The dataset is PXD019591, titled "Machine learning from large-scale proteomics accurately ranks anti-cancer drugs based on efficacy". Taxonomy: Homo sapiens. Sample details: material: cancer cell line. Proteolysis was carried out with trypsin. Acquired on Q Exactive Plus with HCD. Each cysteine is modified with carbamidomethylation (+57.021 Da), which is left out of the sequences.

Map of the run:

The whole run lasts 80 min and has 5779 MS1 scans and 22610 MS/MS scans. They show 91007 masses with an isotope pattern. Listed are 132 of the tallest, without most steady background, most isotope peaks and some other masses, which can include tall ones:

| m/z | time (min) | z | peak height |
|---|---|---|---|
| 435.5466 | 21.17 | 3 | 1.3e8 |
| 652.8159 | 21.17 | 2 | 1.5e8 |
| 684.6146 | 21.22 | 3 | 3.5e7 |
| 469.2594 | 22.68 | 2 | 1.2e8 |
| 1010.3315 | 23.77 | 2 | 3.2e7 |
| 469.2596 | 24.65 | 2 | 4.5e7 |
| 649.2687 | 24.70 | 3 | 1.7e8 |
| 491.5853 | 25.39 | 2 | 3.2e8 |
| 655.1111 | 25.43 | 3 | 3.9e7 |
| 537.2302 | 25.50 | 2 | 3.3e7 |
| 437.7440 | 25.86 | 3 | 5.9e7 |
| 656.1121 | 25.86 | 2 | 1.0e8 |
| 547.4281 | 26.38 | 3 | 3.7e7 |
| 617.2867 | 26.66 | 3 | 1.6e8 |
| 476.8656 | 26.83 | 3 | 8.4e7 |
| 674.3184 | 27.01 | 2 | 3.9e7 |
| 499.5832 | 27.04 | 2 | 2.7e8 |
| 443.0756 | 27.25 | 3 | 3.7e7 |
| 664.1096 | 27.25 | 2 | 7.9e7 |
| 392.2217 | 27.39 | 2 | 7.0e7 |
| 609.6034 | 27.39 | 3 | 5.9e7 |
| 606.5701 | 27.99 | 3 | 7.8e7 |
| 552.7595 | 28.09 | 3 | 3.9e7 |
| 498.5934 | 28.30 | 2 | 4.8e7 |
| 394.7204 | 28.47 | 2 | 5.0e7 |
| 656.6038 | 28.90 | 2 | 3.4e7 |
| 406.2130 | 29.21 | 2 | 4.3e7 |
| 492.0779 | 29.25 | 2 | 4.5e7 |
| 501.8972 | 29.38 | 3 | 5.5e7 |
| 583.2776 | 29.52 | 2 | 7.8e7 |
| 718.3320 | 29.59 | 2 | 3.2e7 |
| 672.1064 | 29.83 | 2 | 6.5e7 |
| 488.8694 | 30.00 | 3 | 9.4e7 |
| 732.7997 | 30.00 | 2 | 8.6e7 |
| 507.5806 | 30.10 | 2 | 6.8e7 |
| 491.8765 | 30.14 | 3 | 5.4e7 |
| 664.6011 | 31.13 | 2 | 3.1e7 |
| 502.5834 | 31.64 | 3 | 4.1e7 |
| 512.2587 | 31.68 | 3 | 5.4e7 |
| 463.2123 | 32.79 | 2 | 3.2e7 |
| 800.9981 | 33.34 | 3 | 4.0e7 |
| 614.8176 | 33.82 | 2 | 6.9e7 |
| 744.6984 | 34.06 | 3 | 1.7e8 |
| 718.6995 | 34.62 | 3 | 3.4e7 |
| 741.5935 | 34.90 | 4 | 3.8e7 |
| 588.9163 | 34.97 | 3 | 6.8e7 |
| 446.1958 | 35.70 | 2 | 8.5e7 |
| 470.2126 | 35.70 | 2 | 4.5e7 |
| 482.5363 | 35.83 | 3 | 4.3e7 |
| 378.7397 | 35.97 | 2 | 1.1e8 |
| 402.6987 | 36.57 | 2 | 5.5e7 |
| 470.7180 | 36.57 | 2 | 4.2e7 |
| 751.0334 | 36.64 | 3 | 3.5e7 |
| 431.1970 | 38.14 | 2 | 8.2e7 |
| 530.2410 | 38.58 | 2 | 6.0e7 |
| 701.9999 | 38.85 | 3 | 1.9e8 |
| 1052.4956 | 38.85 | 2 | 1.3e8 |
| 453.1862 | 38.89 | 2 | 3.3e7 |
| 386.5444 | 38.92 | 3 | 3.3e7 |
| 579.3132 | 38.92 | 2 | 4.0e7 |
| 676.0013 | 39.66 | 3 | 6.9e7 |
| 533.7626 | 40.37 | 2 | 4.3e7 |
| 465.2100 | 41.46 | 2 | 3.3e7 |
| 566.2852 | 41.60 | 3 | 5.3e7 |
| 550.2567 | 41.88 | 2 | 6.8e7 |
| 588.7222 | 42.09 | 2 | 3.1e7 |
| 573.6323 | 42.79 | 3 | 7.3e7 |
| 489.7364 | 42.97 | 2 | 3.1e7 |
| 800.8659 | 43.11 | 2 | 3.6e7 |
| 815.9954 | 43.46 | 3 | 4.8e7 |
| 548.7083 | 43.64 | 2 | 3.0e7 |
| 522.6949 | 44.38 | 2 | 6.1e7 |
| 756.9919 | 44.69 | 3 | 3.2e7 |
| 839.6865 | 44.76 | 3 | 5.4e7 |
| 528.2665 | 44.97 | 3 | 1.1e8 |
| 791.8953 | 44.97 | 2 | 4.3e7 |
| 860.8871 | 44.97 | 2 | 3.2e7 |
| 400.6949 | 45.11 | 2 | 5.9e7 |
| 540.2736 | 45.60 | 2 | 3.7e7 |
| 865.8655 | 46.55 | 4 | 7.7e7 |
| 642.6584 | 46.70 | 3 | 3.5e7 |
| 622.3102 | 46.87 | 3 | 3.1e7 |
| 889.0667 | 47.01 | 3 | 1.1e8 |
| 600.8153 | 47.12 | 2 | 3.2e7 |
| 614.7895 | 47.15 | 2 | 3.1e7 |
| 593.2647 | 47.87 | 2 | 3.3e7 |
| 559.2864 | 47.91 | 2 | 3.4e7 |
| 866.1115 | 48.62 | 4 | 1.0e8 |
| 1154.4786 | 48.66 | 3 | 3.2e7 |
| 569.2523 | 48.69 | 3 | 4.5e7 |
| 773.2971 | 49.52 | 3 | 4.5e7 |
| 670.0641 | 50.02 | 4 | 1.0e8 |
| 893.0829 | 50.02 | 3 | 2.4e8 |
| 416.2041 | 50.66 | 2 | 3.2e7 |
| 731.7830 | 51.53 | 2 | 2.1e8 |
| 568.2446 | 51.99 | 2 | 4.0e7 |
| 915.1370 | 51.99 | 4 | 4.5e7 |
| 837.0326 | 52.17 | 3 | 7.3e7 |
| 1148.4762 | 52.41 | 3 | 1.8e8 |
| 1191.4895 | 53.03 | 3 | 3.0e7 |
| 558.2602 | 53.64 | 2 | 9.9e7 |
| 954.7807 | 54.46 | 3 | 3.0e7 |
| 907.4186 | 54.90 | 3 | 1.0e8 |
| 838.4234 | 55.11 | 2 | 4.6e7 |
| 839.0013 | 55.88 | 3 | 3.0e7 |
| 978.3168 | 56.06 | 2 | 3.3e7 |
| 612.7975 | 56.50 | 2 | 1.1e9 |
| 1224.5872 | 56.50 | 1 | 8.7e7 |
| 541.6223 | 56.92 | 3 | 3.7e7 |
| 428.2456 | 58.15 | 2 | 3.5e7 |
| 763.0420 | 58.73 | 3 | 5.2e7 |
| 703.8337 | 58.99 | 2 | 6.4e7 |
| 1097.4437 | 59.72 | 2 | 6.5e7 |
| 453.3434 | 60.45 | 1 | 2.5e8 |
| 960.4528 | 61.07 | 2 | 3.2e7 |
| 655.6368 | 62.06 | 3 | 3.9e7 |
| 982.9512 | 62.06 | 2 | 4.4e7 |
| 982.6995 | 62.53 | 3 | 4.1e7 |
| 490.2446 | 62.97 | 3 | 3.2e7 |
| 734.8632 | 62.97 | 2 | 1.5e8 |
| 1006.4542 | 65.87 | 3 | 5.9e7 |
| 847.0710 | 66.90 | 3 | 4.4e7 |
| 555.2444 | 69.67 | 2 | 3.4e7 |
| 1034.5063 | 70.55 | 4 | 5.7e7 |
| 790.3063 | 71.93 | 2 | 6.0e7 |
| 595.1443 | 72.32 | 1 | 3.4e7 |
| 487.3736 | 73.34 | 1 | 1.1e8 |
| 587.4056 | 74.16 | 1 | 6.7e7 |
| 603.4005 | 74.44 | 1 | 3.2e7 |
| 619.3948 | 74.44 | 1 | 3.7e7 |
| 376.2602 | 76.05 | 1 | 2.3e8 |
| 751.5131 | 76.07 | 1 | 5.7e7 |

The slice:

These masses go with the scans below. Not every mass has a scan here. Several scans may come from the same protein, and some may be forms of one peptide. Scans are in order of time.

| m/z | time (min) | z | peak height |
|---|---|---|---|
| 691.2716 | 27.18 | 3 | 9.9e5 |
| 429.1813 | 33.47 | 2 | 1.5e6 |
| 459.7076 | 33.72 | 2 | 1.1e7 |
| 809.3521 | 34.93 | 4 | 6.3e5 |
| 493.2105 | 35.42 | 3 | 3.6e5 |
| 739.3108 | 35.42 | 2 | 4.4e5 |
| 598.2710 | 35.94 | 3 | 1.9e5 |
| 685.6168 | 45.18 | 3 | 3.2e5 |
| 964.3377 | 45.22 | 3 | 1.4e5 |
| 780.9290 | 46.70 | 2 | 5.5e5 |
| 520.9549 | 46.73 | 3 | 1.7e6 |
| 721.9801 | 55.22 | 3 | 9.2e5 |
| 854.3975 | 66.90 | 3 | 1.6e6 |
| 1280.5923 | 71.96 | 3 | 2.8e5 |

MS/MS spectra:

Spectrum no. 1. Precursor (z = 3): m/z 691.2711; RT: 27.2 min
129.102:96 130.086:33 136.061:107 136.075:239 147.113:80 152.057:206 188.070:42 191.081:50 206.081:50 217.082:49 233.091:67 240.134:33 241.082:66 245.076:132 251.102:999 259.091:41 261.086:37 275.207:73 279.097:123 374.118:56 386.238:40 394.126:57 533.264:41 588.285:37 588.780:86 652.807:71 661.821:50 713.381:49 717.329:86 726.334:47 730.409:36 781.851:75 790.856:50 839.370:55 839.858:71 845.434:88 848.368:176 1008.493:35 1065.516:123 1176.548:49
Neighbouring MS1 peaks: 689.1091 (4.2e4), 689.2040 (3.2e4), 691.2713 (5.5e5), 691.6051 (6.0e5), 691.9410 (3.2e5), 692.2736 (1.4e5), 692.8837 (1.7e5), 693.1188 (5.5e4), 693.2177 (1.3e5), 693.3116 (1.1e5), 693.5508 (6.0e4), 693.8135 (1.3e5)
What each peak is: 147.113 [y1], 275.207 [y2], 279.097 [b2], 394.126 [b3], 129.102 [y1-H2O], 130.086 [y1-NH3], 386.238 [y3-H2O], 730.409 [y6-H3PO4], 845.434 [y7-H3PO4], 1008.493 [y8-H3PO4], 1065.516 [y9-H3PO4], 533.264 [y9-H3PO4++], 726.334 [y12-H3PO4++], 790.856 [y13-H3PO4++], 848.368 [y14-H3PO4++], 261.086 [b2-H2O], 251.102 [a2], 217.082 [int. DE-CO], 241.082 [int. EE-H2O], 245.076 [int. DE], 259.091 [int. EE], 374.118 [int. DEE], 136.075 [immonium Y]
Putative peptide: DYDEEEQGYDS[+79.9663]EKEKK
Probability: 0.99
Protein: Serine/arginine-rich splicing factor 11 (SRSF11, Q05519)

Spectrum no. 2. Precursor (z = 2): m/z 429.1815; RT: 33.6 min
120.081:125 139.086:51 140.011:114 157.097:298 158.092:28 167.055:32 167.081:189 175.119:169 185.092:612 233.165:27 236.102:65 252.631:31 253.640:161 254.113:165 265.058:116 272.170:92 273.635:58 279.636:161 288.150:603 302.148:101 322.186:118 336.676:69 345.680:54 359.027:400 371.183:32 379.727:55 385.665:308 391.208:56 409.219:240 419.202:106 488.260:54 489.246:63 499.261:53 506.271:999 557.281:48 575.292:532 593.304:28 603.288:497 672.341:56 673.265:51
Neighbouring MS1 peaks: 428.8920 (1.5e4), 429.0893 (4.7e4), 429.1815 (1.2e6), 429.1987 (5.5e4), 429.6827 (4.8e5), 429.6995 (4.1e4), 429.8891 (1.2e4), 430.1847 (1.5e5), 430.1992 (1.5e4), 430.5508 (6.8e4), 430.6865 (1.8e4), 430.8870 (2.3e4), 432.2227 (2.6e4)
What each peak is: 175.119 [y1], 322.186 [y2], 409.219 [y3], 506.271 [y4], 253.640 [y4++], 673.265 [y5], 385.665 [y6++], 185.092 [b2], 158.092 [y1-NH3], 391.208 [y3-H2O], 488.260 [y4-H2O], 489.246 [y4-NH3], 575.292 [y5-H3PO4], 288.150 [y5-H3PO4++], 672.341 [y6-H3PO4], 336.676 [y6-H3PO4++], 167.081 [b2-H2O], 254.113 [b3-H3PO4], 157.097 [a2], 265.058 [int. PS[+79.9663]], 120.081 [immonium F]
Putative peptide: SPS[+79.9663]PSFR
Probability: 0.99
Protein: Choline-phosphate cytidylyltransferase A (PCYT1A, P49585)

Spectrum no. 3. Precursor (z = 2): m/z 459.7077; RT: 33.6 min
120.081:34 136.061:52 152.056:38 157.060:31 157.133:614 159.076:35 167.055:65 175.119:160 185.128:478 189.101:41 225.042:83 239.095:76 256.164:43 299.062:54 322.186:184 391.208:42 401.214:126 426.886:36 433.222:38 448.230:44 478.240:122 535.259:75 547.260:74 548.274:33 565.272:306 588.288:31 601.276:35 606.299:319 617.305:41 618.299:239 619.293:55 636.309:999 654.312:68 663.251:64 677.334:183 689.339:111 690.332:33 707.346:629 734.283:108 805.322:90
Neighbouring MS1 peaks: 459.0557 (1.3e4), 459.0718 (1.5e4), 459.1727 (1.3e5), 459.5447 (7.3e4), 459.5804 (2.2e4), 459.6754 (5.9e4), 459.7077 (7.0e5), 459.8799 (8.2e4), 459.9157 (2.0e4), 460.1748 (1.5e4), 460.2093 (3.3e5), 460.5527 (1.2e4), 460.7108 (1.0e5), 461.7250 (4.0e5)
What each peak is: 175.119 [y1], 322.186 [y2], 663.251 [y5], 734.283 [y6], 805.322 [y7], 185.128 [b2], 256.164 [b3], 391.208 [y3-H3PO4], 478.240 [y4-H3PO4], 565.272 [y5-H3PO4], 636.309 [y6-H3PO4], 707.346 [y7-H3PO4], 157.133 [a2], 159.076 [int. AS], 120.081 [immonium F]
Putative peptide: IAASSS[+79.9663]FR
Probability: 0.90
Other possibilities: IAASS[+79.9663]SFR, probability 0.10
The fragments leave the site open.
Protein: Endophilin-A2 (SH3GL1, Q99961)

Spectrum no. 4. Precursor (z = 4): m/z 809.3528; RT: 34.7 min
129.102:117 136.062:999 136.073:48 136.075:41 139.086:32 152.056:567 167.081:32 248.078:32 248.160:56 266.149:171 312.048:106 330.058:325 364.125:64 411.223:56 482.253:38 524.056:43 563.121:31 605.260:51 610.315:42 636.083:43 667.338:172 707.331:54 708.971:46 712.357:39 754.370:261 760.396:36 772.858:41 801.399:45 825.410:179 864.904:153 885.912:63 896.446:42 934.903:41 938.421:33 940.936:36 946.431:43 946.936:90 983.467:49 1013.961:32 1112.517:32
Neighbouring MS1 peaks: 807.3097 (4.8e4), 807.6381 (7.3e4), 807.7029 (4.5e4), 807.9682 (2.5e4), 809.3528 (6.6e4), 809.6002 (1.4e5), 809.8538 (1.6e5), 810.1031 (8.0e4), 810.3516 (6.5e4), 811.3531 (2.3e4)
What each peak is: 248.160 [y2], 411.223 [y3], 482.253 [y4], 610.315 [y6], 667.338 [y7], 754.370 [y8], 825.410 [y9], 896.446 [y10], 983.467 [y11], 1112.517 [y12], 864.904 [y18++], 946.431 [y19++], 364.125 [b3], 129.102 [y1-H2O], 167.081 [b2-H3PO4], 266.149 [b3-H3PO4], 136.075 [immonium Y], 946.936 [y19++ M+1]
Putative peptide: S[+79.9663]PVGKS[+79.9663]PPSTGSTYGSSQKEESAASGGAAYTK
Probability: 0.50
Other possibilities: S[+79.9663]PVGKSPPS[+79.9663]TGSTYGSSQKEESAASGGAAYTK, probability 0.15; S[+79.9663]PVGKSPPSTGS[+79.9663]TYGSSQKEESAASGGAAYTK, probability 0.15; S[+79.9663]PVGKSPPST[+79.9663]GSTYGSSQKEESAASGGAAYTK, probability 0.05
The fragments leave the site open.
Protein: Thyroid hormone receptor-associated protein 3 (THRAP3, Q9Y2W1), if the peptide is right

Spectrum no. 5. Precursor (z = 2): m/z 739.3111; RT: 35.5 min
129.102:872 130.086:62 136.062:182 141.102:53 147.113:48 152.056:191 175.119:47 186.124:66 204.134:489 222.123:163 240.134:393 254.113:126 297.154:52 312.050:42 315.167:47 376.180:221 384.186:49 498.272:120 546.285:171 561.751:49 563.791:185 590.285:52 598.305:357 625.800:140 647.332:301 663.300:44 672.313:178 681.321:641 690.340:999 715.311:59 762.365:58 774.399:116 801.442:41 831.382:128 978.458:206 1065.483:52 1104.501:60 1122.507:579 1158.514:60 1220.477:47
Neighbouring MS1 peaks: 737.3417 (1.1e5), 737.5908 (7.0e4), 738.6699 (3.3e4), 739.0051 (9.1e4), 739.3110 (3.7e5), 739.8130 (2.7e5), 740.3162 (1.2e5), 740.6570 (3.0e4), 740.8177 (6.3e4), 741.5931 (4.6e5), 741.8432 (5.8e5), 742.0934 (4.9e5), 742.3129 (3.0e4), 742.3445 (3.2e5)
What each peak is: 147.113 [y1], 204.134 [y2], 376.180 [y4], 546.285 [y6], 647.332 [y7], 762.365 [y8], 1220.477 [y12], 315.167 [b3], 129.102 [y1-H2O], 130.086 [y1-NH3], 186.124 [y2-H2O], 831.382 [y9-H3PO4], 978.458 [y10-H3PO4], 1065.483 [y11-H3PO4], 1122.507 [y12-H3PO4], 561.751 [y12-H3PO4++], 625.800 [y13-H3PO4++], 240.134 [b2-H2O], 297.154 [b3-H2O], 384.186 [b4-H2O]
Putative peptide: EKGSFS[+79.9663]DTGLGDGK
Probability: 0.90
Other possibilities: EKGS[+79.9663]FSDTGLGDGK, probability 0.10
The fragments leave the site open.
Protein: Thyroid hormone receptor-associated protein 3 (THRAP3, Q9Y2W1)

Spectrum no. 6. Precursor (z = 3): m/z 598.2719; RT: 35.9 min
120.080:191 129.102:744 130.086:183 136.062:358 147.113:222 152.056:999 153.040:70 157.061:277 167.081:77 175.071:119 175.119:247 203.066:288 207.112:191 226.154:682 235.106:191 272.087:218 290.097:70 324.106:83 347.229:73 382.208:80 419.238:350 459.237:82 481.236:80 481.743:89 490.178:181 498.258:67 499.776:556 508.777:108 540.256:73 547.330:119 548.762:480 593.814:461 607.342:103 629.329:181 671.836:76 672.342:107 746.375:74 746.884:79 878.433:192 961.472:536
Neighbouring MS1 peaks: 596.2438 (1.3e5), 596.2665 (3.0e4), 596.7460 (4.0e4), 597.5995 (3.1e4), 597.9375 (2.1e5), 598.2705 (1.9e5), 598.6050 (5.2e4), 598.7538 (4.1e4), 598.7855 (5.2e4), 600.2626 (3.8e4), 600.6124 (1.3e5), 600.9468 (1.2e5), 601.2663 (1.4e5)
What each peak is: 175.119 [y1], 419.238 [y3], 547.330 [y4], 382.208 [y6++], 878.433 [y7], 203.066 [b2], 290.097 [b3], 746.375 [y6-NH3], 961.472 [y8-H3PO4], 481.236 [y8-H3PO4++], 593.814 [y10-H3PO4++], 629.329 [y11-H3PO4++], 272.087 [b3-H2O], 175.071 [a2], 120.080 [immonium F], 481.743 [y8-H3PO4++ M+1]
Putative peptide: SDSFAPKT[+79.9663]DSEKPFR picked at isotope +1
Probability: 0.98
Protein: Thyroid hormone receptor-associated protein 3 (THRAP3, Q9Y2W1)

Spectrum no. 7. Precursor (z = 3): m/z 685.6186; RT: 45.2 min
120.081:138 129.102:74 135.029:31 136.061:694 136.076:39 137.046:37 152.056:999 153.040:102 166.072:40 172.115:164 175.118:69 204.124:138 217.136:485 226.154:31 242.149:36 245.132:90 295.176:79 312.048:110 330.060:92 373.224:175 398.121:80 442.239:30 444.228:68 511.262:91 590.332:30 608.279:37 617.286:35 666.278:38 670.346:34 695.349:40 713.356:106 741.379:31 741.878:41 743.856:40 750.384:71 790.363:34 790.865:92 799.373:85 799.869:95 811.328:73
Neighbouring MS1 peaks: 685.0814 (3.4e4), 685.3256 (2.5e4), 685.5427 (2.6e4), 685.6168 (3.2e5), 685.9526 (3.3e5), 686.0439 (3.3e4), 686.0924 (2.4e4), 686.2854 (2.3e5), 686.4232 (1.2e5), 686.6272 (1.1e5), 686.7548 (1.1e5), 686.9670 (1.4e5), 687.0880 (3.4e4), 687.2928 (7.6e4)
What each peak is: 175.118 [y1], 373.224 [y3], 811.328 [y7], 666.278 [y11++], 245.132 [b2], 444.228 [b4], 442.239 [y4-H3PO4], 713.356 [y7-H3PO4], 617.286 [y11-H3PO4++], 217.136 [a2]
Putative peptide: MLQAIS[+79.9663]PKQS[+79.9663]PSSS[+79.9663]PTR
Probability: 0.70
Other possibilities: MLQAIS[+79.9663]PKQS[+79.9663]PSS[+79.9663]SPTR, probability 0.05; MLQAIS[+79.9663]PKQS[+79.9663]PS[+79.9663]SSPTR, probability 0.05
The fragments leave the site open.
Protein: Choline-phosphate cytidylyltransferase A (PCYT1A, P49585), if the peptide is right

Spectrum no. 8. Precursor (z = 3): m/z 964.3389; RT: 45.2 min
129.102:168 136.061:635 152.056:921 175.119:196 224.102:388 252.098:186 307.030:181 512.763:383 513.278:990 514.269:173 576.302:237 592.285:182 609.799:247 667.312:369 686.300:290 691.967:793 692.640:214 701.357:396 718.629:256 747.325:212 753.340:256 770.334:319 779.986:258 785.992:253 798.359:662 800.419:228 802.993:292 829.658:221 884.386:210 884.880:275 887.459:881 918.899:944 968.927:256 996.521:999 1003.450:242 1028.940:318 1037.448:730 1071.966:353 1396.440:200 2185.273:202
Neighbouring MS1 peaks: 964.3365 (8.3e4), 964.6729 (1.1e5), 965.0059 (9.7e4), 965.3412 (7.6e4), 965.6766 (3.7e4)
What each peak is: 175.119 [y1], 513.278 [y5], 701.357 [y7], 800.419 [y8], 887.459 [y9], 512.763 [y10++], 609.799 [y12++], 667.312 [y13++], 798.359 [y15++], 884.386 [y17++], 918.899 [y18-H3PO4++], 884.880 [y17++ M+1]
Putative peptide: ATS[+79.9663]PS[+79.9663]S[+79.9663]SVS[+79.9663]GDFDDGHHSVSTPGPSR
Probability: 0.35
Other possibilities: AT[+79.9663]S[+79.9663]PSS[+79.9663]SVS[+79.9663]GDFDDGHHSVSTPGPSR, probability 0.25; AT[+79.9663]S[+79.9663]PS[+79.9663]SSVS[+79.9663]GDFDDGHHSVSTPGPSR, probability 0.20; AT[+79.9663]SPS[+79.9663]S[+79.9663]SVS[+79.9663]GDFDDGHHSVSTPGPSR, probability 0.05
The fragments leave the site open.
Protein: Protein polybromo-1 (PBRM1, Q86U86)

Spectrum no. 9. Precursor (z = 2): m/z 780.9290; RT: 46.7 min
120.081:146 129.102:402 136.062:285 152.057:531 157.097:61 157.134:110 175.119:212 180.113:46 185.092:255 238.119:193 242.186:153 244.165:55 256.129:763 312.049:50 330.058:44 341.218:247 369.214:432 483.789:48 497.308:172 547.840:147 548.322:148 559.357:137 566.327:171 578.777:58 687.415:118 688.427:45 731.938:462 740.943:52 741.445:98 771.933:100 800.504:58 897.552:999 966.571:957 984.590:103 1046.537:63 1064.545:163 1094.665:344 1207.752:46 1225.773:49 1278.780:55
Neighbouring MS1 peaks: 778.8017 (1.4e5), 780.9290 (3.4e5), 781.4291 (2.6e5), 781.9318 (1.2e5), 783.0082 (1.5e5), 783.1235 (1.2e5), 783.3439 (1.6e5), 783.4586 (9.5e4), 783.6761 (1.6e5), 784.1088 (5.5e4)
What each peak is: 175.119 [y1], 559.357 [y5], 687.415 [y6], 800.504 [y7], 897.552 [y8], 1064.545 [y9], 185.092 [b2], 256.129 [b3], 369.214 [b4], 497.308 [b5], 966.571 [y9-H3PO4], 1046.537 [y9-H2O], 483.789 [y9-H3PO4++], 1094.665 [y10-H3PO4], 547.840 [y10-H3PO4++], 1207.752 [y11-H3PO4], 1278.780 [y12-H3PO4], 688.427 [y13-H3PO4++], 238.119 [b3-H2O], 566.327 [b6-H3PO4], 157.097 [a2], 341.218 [a4], 731.938 [prec-H3PO4++], 242.186 [int. LK]
Putative peptide: SPALKS[+79.9663]PLQSVVVR
Probability: 0.99
Protein: Thyroid hormone receptor-associated protein 3 (THRAP3, Q9Y2W1)

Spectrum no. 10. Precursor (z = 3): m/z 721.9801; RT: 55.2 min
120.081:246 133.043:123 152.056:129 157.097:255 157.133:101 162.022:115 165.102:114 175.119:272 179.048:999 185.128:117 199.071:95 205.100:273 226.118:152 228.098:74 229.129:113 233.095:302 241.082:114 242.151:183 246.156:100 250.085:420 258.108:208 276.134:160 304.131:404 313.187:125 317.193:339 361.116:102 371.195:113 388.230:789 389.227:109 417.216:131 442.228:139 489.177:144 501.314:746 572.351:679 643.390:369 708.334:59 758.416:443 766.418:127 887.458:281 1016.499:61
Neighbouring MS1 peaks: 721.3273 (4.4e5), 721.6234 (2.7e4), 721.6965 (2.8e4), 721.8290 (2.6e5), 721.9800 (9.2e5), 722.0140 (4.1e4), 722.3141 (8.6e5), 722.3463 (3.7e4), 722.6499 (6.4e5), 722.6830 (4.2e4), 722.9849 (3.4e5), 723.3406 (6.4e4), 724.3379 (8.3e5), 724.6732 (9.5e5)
What each peak is: 175.119 [y1], 246.156 [y2], 317.193 [y3], 388.230 [y4], 501.314 [y5], 572.351 [y6], 643.390 [y7], 758.416 [y8], 887.458 [y9], 1016.499 [y10], 233.095 [b2], 304.131 [b3], 417.216 [b4], 708.334 [b6], 229.129 [y2-NH3], 371.195 [y8-NH3++], 205.100 [a2], 276.134 [a3], 157.133 [int. AL-CO], 185.128 [int. AL], 242.151 [int. LQ], 258.108 [int. DAA], 313.187 [int. ALQ]
Putative peptide: TMALQYGSES[+79.9663]EEDAALAAAR
Probability: 0.50
Other possibilities: TMALQYGS[+79.9663]ESEEDAALAAAR, probability 0.45
The fragments leave the site open.
Protein: Protein polybromo-1 (PBRM1, Q86U86)

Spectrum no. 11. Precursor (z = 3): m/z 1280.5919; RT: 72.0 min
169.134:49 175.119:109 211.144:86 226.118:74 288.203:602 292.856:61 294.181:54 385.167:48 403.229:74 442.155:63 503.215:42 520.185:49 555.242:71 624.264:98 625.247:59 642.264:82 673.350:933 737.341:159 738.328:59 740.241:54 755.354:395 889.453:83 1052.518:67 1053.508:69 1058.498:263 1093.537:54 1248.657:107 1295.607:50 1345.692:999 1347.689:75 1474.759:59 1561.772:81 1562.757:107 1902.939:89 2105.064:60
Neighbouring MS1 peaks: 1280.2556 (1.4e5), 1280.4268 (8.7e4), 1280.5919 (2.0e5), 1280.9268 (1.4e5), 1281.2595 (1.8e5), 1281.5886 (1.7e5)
What each peak is: 175.119 [y1], 288.203 [y2], 403.229 [y3], 889.453 [y7], 1052.518 [y8], 1248.657 [y10], 1345.692 [y11], 673.350 [y11++], 1561.772 [y13], 1902.939 [y16], 740.241 [b6], 642.264 [b6-H3PO4], 755.354 [b7-H3PO4], 211.144 [int. LP], 226.118 [int. PQ], 294.181 [int. PPV]
Putative peptide: S[+79.9663]LSQEDLPSEASASTAGPQPLMSEPPVYCNLVDLR picked at isotope +1
Probability: 0.60
Other possibilities: SLS[+79.9663]QEDLPSEASASTAGPQPLMSEPPVYCNLVDLR picked at isotope +1, probability 0.25
The fragments leave the site open.
Protein: Rho GTPase-activating protein 9 (ARHGAP9, Q9BRR9)

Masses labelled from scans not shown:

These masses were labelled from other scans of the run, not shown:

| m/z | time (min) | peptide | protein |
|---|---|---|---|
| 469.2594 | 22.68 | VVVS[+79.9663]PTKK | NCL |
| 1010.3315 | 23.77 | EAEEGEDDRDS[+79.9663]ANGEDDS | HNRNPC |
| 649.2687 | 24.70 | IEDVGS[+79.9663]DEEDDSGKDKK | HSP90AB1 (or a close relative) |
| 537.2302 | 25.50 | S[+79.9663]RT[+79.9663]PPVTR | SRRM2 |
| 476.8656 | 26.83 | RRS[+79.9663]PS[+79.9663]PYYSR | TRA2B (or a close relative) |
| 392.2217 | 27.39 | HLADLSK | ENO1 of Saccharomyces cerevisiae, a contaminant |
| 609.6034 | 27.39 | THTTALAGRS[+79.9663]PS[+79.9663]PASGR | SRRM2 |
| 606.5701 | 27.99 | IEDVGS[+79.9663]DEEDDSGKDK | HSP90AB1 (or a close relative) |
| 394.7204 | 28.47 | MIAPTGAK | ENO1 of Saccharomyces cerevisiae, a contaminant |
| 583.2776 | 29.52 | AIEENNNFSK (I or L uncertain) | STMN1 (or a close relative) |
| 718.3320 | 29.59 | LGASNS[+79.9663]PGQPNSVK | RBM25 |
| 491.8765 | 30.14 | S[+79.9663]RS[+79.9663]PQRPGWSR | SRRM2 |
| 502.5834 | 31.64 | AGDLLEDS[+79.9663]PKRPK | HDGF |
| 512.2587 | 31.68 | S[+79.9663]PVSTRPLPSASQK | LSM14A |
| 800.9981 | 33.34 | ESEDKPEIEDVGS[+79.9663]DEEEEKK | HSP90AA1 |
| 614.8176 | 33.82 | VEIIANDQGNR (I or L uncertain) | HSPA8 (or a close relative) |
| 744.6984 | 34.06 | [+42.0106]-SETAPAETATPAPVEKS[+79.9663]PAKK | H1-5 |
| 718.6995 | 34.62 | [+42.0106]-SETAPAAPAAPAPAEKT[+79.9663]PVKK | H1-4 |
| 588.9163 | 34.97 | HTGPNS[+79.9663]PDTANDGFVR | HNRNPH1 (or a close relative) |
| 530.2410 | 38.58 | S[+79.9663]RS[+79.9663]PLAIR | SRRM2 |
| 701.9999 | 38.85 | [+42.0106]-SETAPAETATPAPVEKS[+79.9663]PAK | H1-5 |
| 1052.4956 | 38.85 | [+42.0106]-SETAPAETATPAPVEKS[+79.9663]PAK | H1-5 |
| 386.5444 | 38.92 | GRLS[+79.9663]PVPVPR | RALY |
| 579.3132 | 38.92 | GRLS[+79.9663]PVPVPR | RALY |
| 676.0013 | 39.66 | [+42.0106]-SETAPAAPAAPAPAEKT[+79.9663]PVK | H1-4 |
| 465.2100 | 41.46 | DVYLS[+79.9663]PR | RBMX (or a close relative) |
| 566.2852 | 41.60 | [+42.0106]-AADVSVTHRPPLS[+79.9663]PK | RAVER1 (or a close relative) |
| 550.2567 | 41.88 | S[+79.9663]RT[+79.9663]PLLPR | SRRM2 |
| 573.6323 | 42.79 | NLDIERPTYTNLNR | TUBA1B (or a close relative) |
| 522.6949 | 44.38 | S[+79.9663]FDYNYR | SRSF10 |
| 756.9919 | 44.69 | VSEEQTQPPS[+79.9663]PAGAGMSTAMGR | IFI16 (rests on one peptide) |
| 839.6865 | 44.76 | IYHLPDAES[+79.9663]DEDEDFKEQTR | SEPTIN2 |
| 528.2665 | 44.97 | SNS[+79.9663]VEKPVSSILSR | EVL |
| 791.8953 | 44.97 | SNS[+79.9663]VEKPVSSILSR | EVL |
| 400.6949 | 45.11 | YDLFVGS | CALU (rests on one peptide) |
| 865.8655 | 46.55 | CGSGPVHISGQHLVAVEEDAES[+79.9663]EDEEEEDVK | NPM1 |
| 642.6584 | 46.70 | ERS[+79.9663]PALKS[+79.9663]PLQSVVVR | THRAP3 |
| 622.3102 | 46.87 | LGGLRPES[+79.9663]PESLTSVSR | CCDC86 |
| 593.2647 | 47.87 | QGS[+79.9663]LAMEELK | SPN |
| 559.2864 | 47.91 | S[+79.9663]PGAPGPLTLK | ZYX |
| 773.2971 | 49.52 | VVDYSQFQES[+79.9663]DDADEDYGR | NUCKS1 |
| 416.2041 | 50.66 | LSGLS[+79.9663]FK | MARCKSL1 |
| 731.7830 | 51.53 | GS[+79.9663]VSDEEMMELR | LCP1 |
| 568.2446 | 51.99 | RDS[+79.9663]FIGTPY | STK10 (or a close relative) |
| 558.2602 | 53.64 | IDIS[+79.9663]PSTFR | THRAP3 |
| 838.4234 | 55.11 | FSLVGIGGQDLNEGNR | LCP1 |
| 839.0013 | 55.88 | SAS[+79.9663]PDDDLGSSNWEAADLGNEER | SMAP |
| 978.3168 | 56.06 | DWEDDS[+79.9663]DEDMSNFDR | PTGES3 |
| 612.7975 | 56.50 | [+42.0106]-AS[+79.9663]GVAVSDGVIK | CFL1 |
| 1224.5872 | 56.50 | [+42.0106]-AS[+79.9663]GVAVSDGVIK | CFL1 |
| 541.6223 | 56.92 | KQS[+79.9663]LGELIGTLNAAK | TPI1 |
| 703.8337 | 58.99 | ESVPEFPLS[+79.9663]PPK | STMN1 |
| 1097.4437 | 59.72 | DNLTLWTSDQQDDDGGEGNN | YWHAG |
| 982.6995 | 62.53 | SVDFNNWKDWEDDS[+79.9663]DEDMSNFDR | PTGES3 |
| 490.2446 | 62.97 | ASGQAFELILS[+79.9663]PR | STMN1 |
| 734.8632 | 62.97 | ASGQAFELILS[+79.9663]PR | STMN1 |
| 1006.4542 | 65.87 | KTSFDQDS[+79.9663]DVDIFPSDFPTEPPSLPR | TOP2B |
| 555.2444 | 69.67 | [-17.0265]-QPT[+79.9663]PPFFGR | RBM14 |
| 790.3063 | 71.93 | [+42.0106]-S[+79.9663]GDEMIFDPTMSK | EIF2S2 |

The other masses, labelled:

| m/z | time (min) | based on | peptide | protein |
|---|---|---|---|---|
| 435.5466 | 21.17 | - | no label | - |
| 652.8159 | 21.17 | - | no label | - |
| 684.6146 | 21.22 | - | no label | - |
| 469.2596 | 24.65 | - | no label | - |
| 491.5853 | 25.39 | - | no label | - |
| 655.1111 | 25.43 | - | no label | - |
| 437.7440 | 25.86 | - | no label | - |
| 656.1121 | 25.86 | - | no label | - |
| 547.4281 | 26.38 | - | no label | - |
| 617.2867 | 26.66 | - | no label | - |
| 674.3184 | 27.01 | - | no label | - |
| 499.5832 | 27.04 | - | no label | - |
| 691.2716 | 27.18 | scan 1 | DYDEEEQGYDS[+79.9663]EKEKK | SRSF11 |
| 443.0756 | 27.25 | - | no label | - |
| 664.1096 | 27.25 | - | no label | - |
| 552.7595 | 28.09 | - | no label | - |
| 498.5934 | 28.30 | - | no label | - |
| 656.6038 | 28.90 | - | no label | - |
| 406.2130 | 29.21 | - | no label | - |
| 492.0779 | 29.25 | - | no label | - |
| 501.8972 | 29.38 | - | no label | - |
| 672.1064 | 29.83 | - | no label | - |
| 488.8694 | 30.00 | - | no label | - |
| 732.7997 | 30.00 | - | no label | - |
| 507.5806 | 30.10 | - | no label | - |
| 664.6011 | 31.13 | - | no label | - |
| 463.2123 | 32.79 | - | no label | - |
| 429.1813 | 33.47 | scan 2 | SPS[+79.9663]PSFR | PCYT1A |
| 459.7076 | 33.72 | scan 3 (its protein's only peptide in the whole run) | IAASSS[+79.9663]FR (site uncertain) | SH3GL1 (rests on one peptide) |
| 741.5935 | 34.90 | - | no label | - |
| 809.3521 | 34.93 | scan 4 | S[+79.9663]PVGKS[+79.9663]PPSTGSTYGSSQKEESAASGGAAYTK (only a guess) | THRAP3, if the peptide is right |
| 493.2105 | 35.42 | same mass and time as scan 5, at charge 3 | EKGSFS[+79.9663]DTGLGDGK (site uncertain) | THRAP3 |
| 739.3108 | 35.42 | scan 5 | EKGSFS[+79.9663]DTGLGDGK (site uncertain) | THRAP3 |
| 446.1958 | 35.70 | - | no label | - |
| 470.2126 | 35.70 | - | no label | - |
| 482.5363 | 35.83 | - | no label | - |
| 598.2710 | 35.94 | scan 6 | SDSFAPKT[+79.9663]DSEKPFR picked at isotope +1 | THRAP3 |
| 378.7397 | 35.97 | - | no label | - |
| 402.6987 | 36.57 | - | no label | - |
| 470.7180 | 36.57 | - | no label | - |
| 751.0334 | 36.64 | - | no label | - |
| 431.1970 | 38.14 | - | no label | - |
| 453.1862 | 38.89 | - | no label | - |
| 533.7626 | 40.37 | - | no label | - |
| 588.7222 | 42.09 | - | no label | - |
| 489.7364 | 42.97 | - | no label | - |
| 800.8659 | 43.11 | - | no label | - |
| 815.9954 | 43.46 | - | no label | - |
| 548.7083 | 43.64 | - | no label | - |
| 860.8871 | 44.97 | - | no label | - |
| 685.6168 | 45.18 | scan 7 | MLQAIS[+79.9663]PKQS[+79.9663]PSSS[+79.9663]PTR (uncertain) | PCYT1A, if the peptide is right |
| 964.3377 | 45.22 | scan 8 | ATS[+79.9663]PS[+79.9663]S[+79.9663]SVS[+79.9663]GDFDDGHHSVSTPGPSR (site uncertain) | PBRM1 |
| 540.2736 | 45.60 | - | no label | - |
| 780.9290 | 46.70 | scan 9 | SPALKS[+79.9663]PLQSVVVR | THRAP3 |
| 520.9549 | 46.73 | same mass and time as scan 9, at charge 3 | SPALKS[+79.9663]PLQSVVVR | THRAP3 |
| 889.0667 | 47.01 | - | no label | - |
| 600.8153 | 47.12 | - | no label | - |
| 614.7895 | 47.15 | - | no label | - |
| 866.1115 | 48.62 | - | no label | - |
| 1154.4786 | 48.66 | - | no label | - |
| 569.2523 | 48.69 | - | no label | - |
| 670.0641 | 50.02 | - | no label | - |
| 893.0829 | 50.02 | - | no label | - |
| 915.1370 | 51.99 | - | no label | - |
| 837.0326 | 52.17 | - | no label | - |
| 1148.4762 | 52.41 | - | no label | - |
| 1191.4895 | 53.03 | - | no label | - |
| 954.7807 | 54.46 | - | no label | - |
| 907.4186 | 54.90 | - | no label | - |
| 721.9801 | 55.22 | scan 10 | TMALQYGSES[+79.9663]EEDAALAAAR (site uncertain) | PBRM1 |
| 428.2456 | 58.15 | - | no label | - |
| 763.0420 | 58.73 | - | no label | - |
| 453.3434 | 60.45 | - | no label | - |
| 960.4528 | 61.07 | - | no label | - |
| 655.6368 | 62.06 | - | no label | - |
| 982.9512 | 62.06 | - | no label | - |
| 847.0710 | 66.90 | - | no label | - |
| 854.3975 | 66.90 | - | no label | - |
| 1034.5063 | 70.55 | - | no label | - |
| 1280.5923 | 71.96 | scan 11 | S[+79.9663]LSQEDLPSEASASTAGPQPLMSEPPVYCNLVDLR picked at isotope +1 (site uncertain) | ARHGAP9 |
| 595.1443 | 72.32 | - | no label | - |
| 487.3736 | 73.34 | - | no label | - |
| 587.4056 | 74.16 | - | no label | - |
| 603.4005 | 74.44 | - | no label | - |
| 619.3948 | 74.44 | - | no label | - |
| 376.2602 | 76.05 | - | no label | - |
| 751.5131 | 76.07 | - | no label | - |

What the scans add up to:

- Scans 5, 6 and 9: 3 peptides of Thyroid hormone receptor-associated protein 3 (THRAP3, Q9Y2W1). These scans cover residues 248-261, 374-387 and 390-404 of its 955 residues. Scan 4 may belong here too.
- Scans 8 and 10: 2 peptides of Protein polybromo-1 (PBRM1, Q86U86). These scans cover residues 8-33 and 346-365 of its 1689 residues.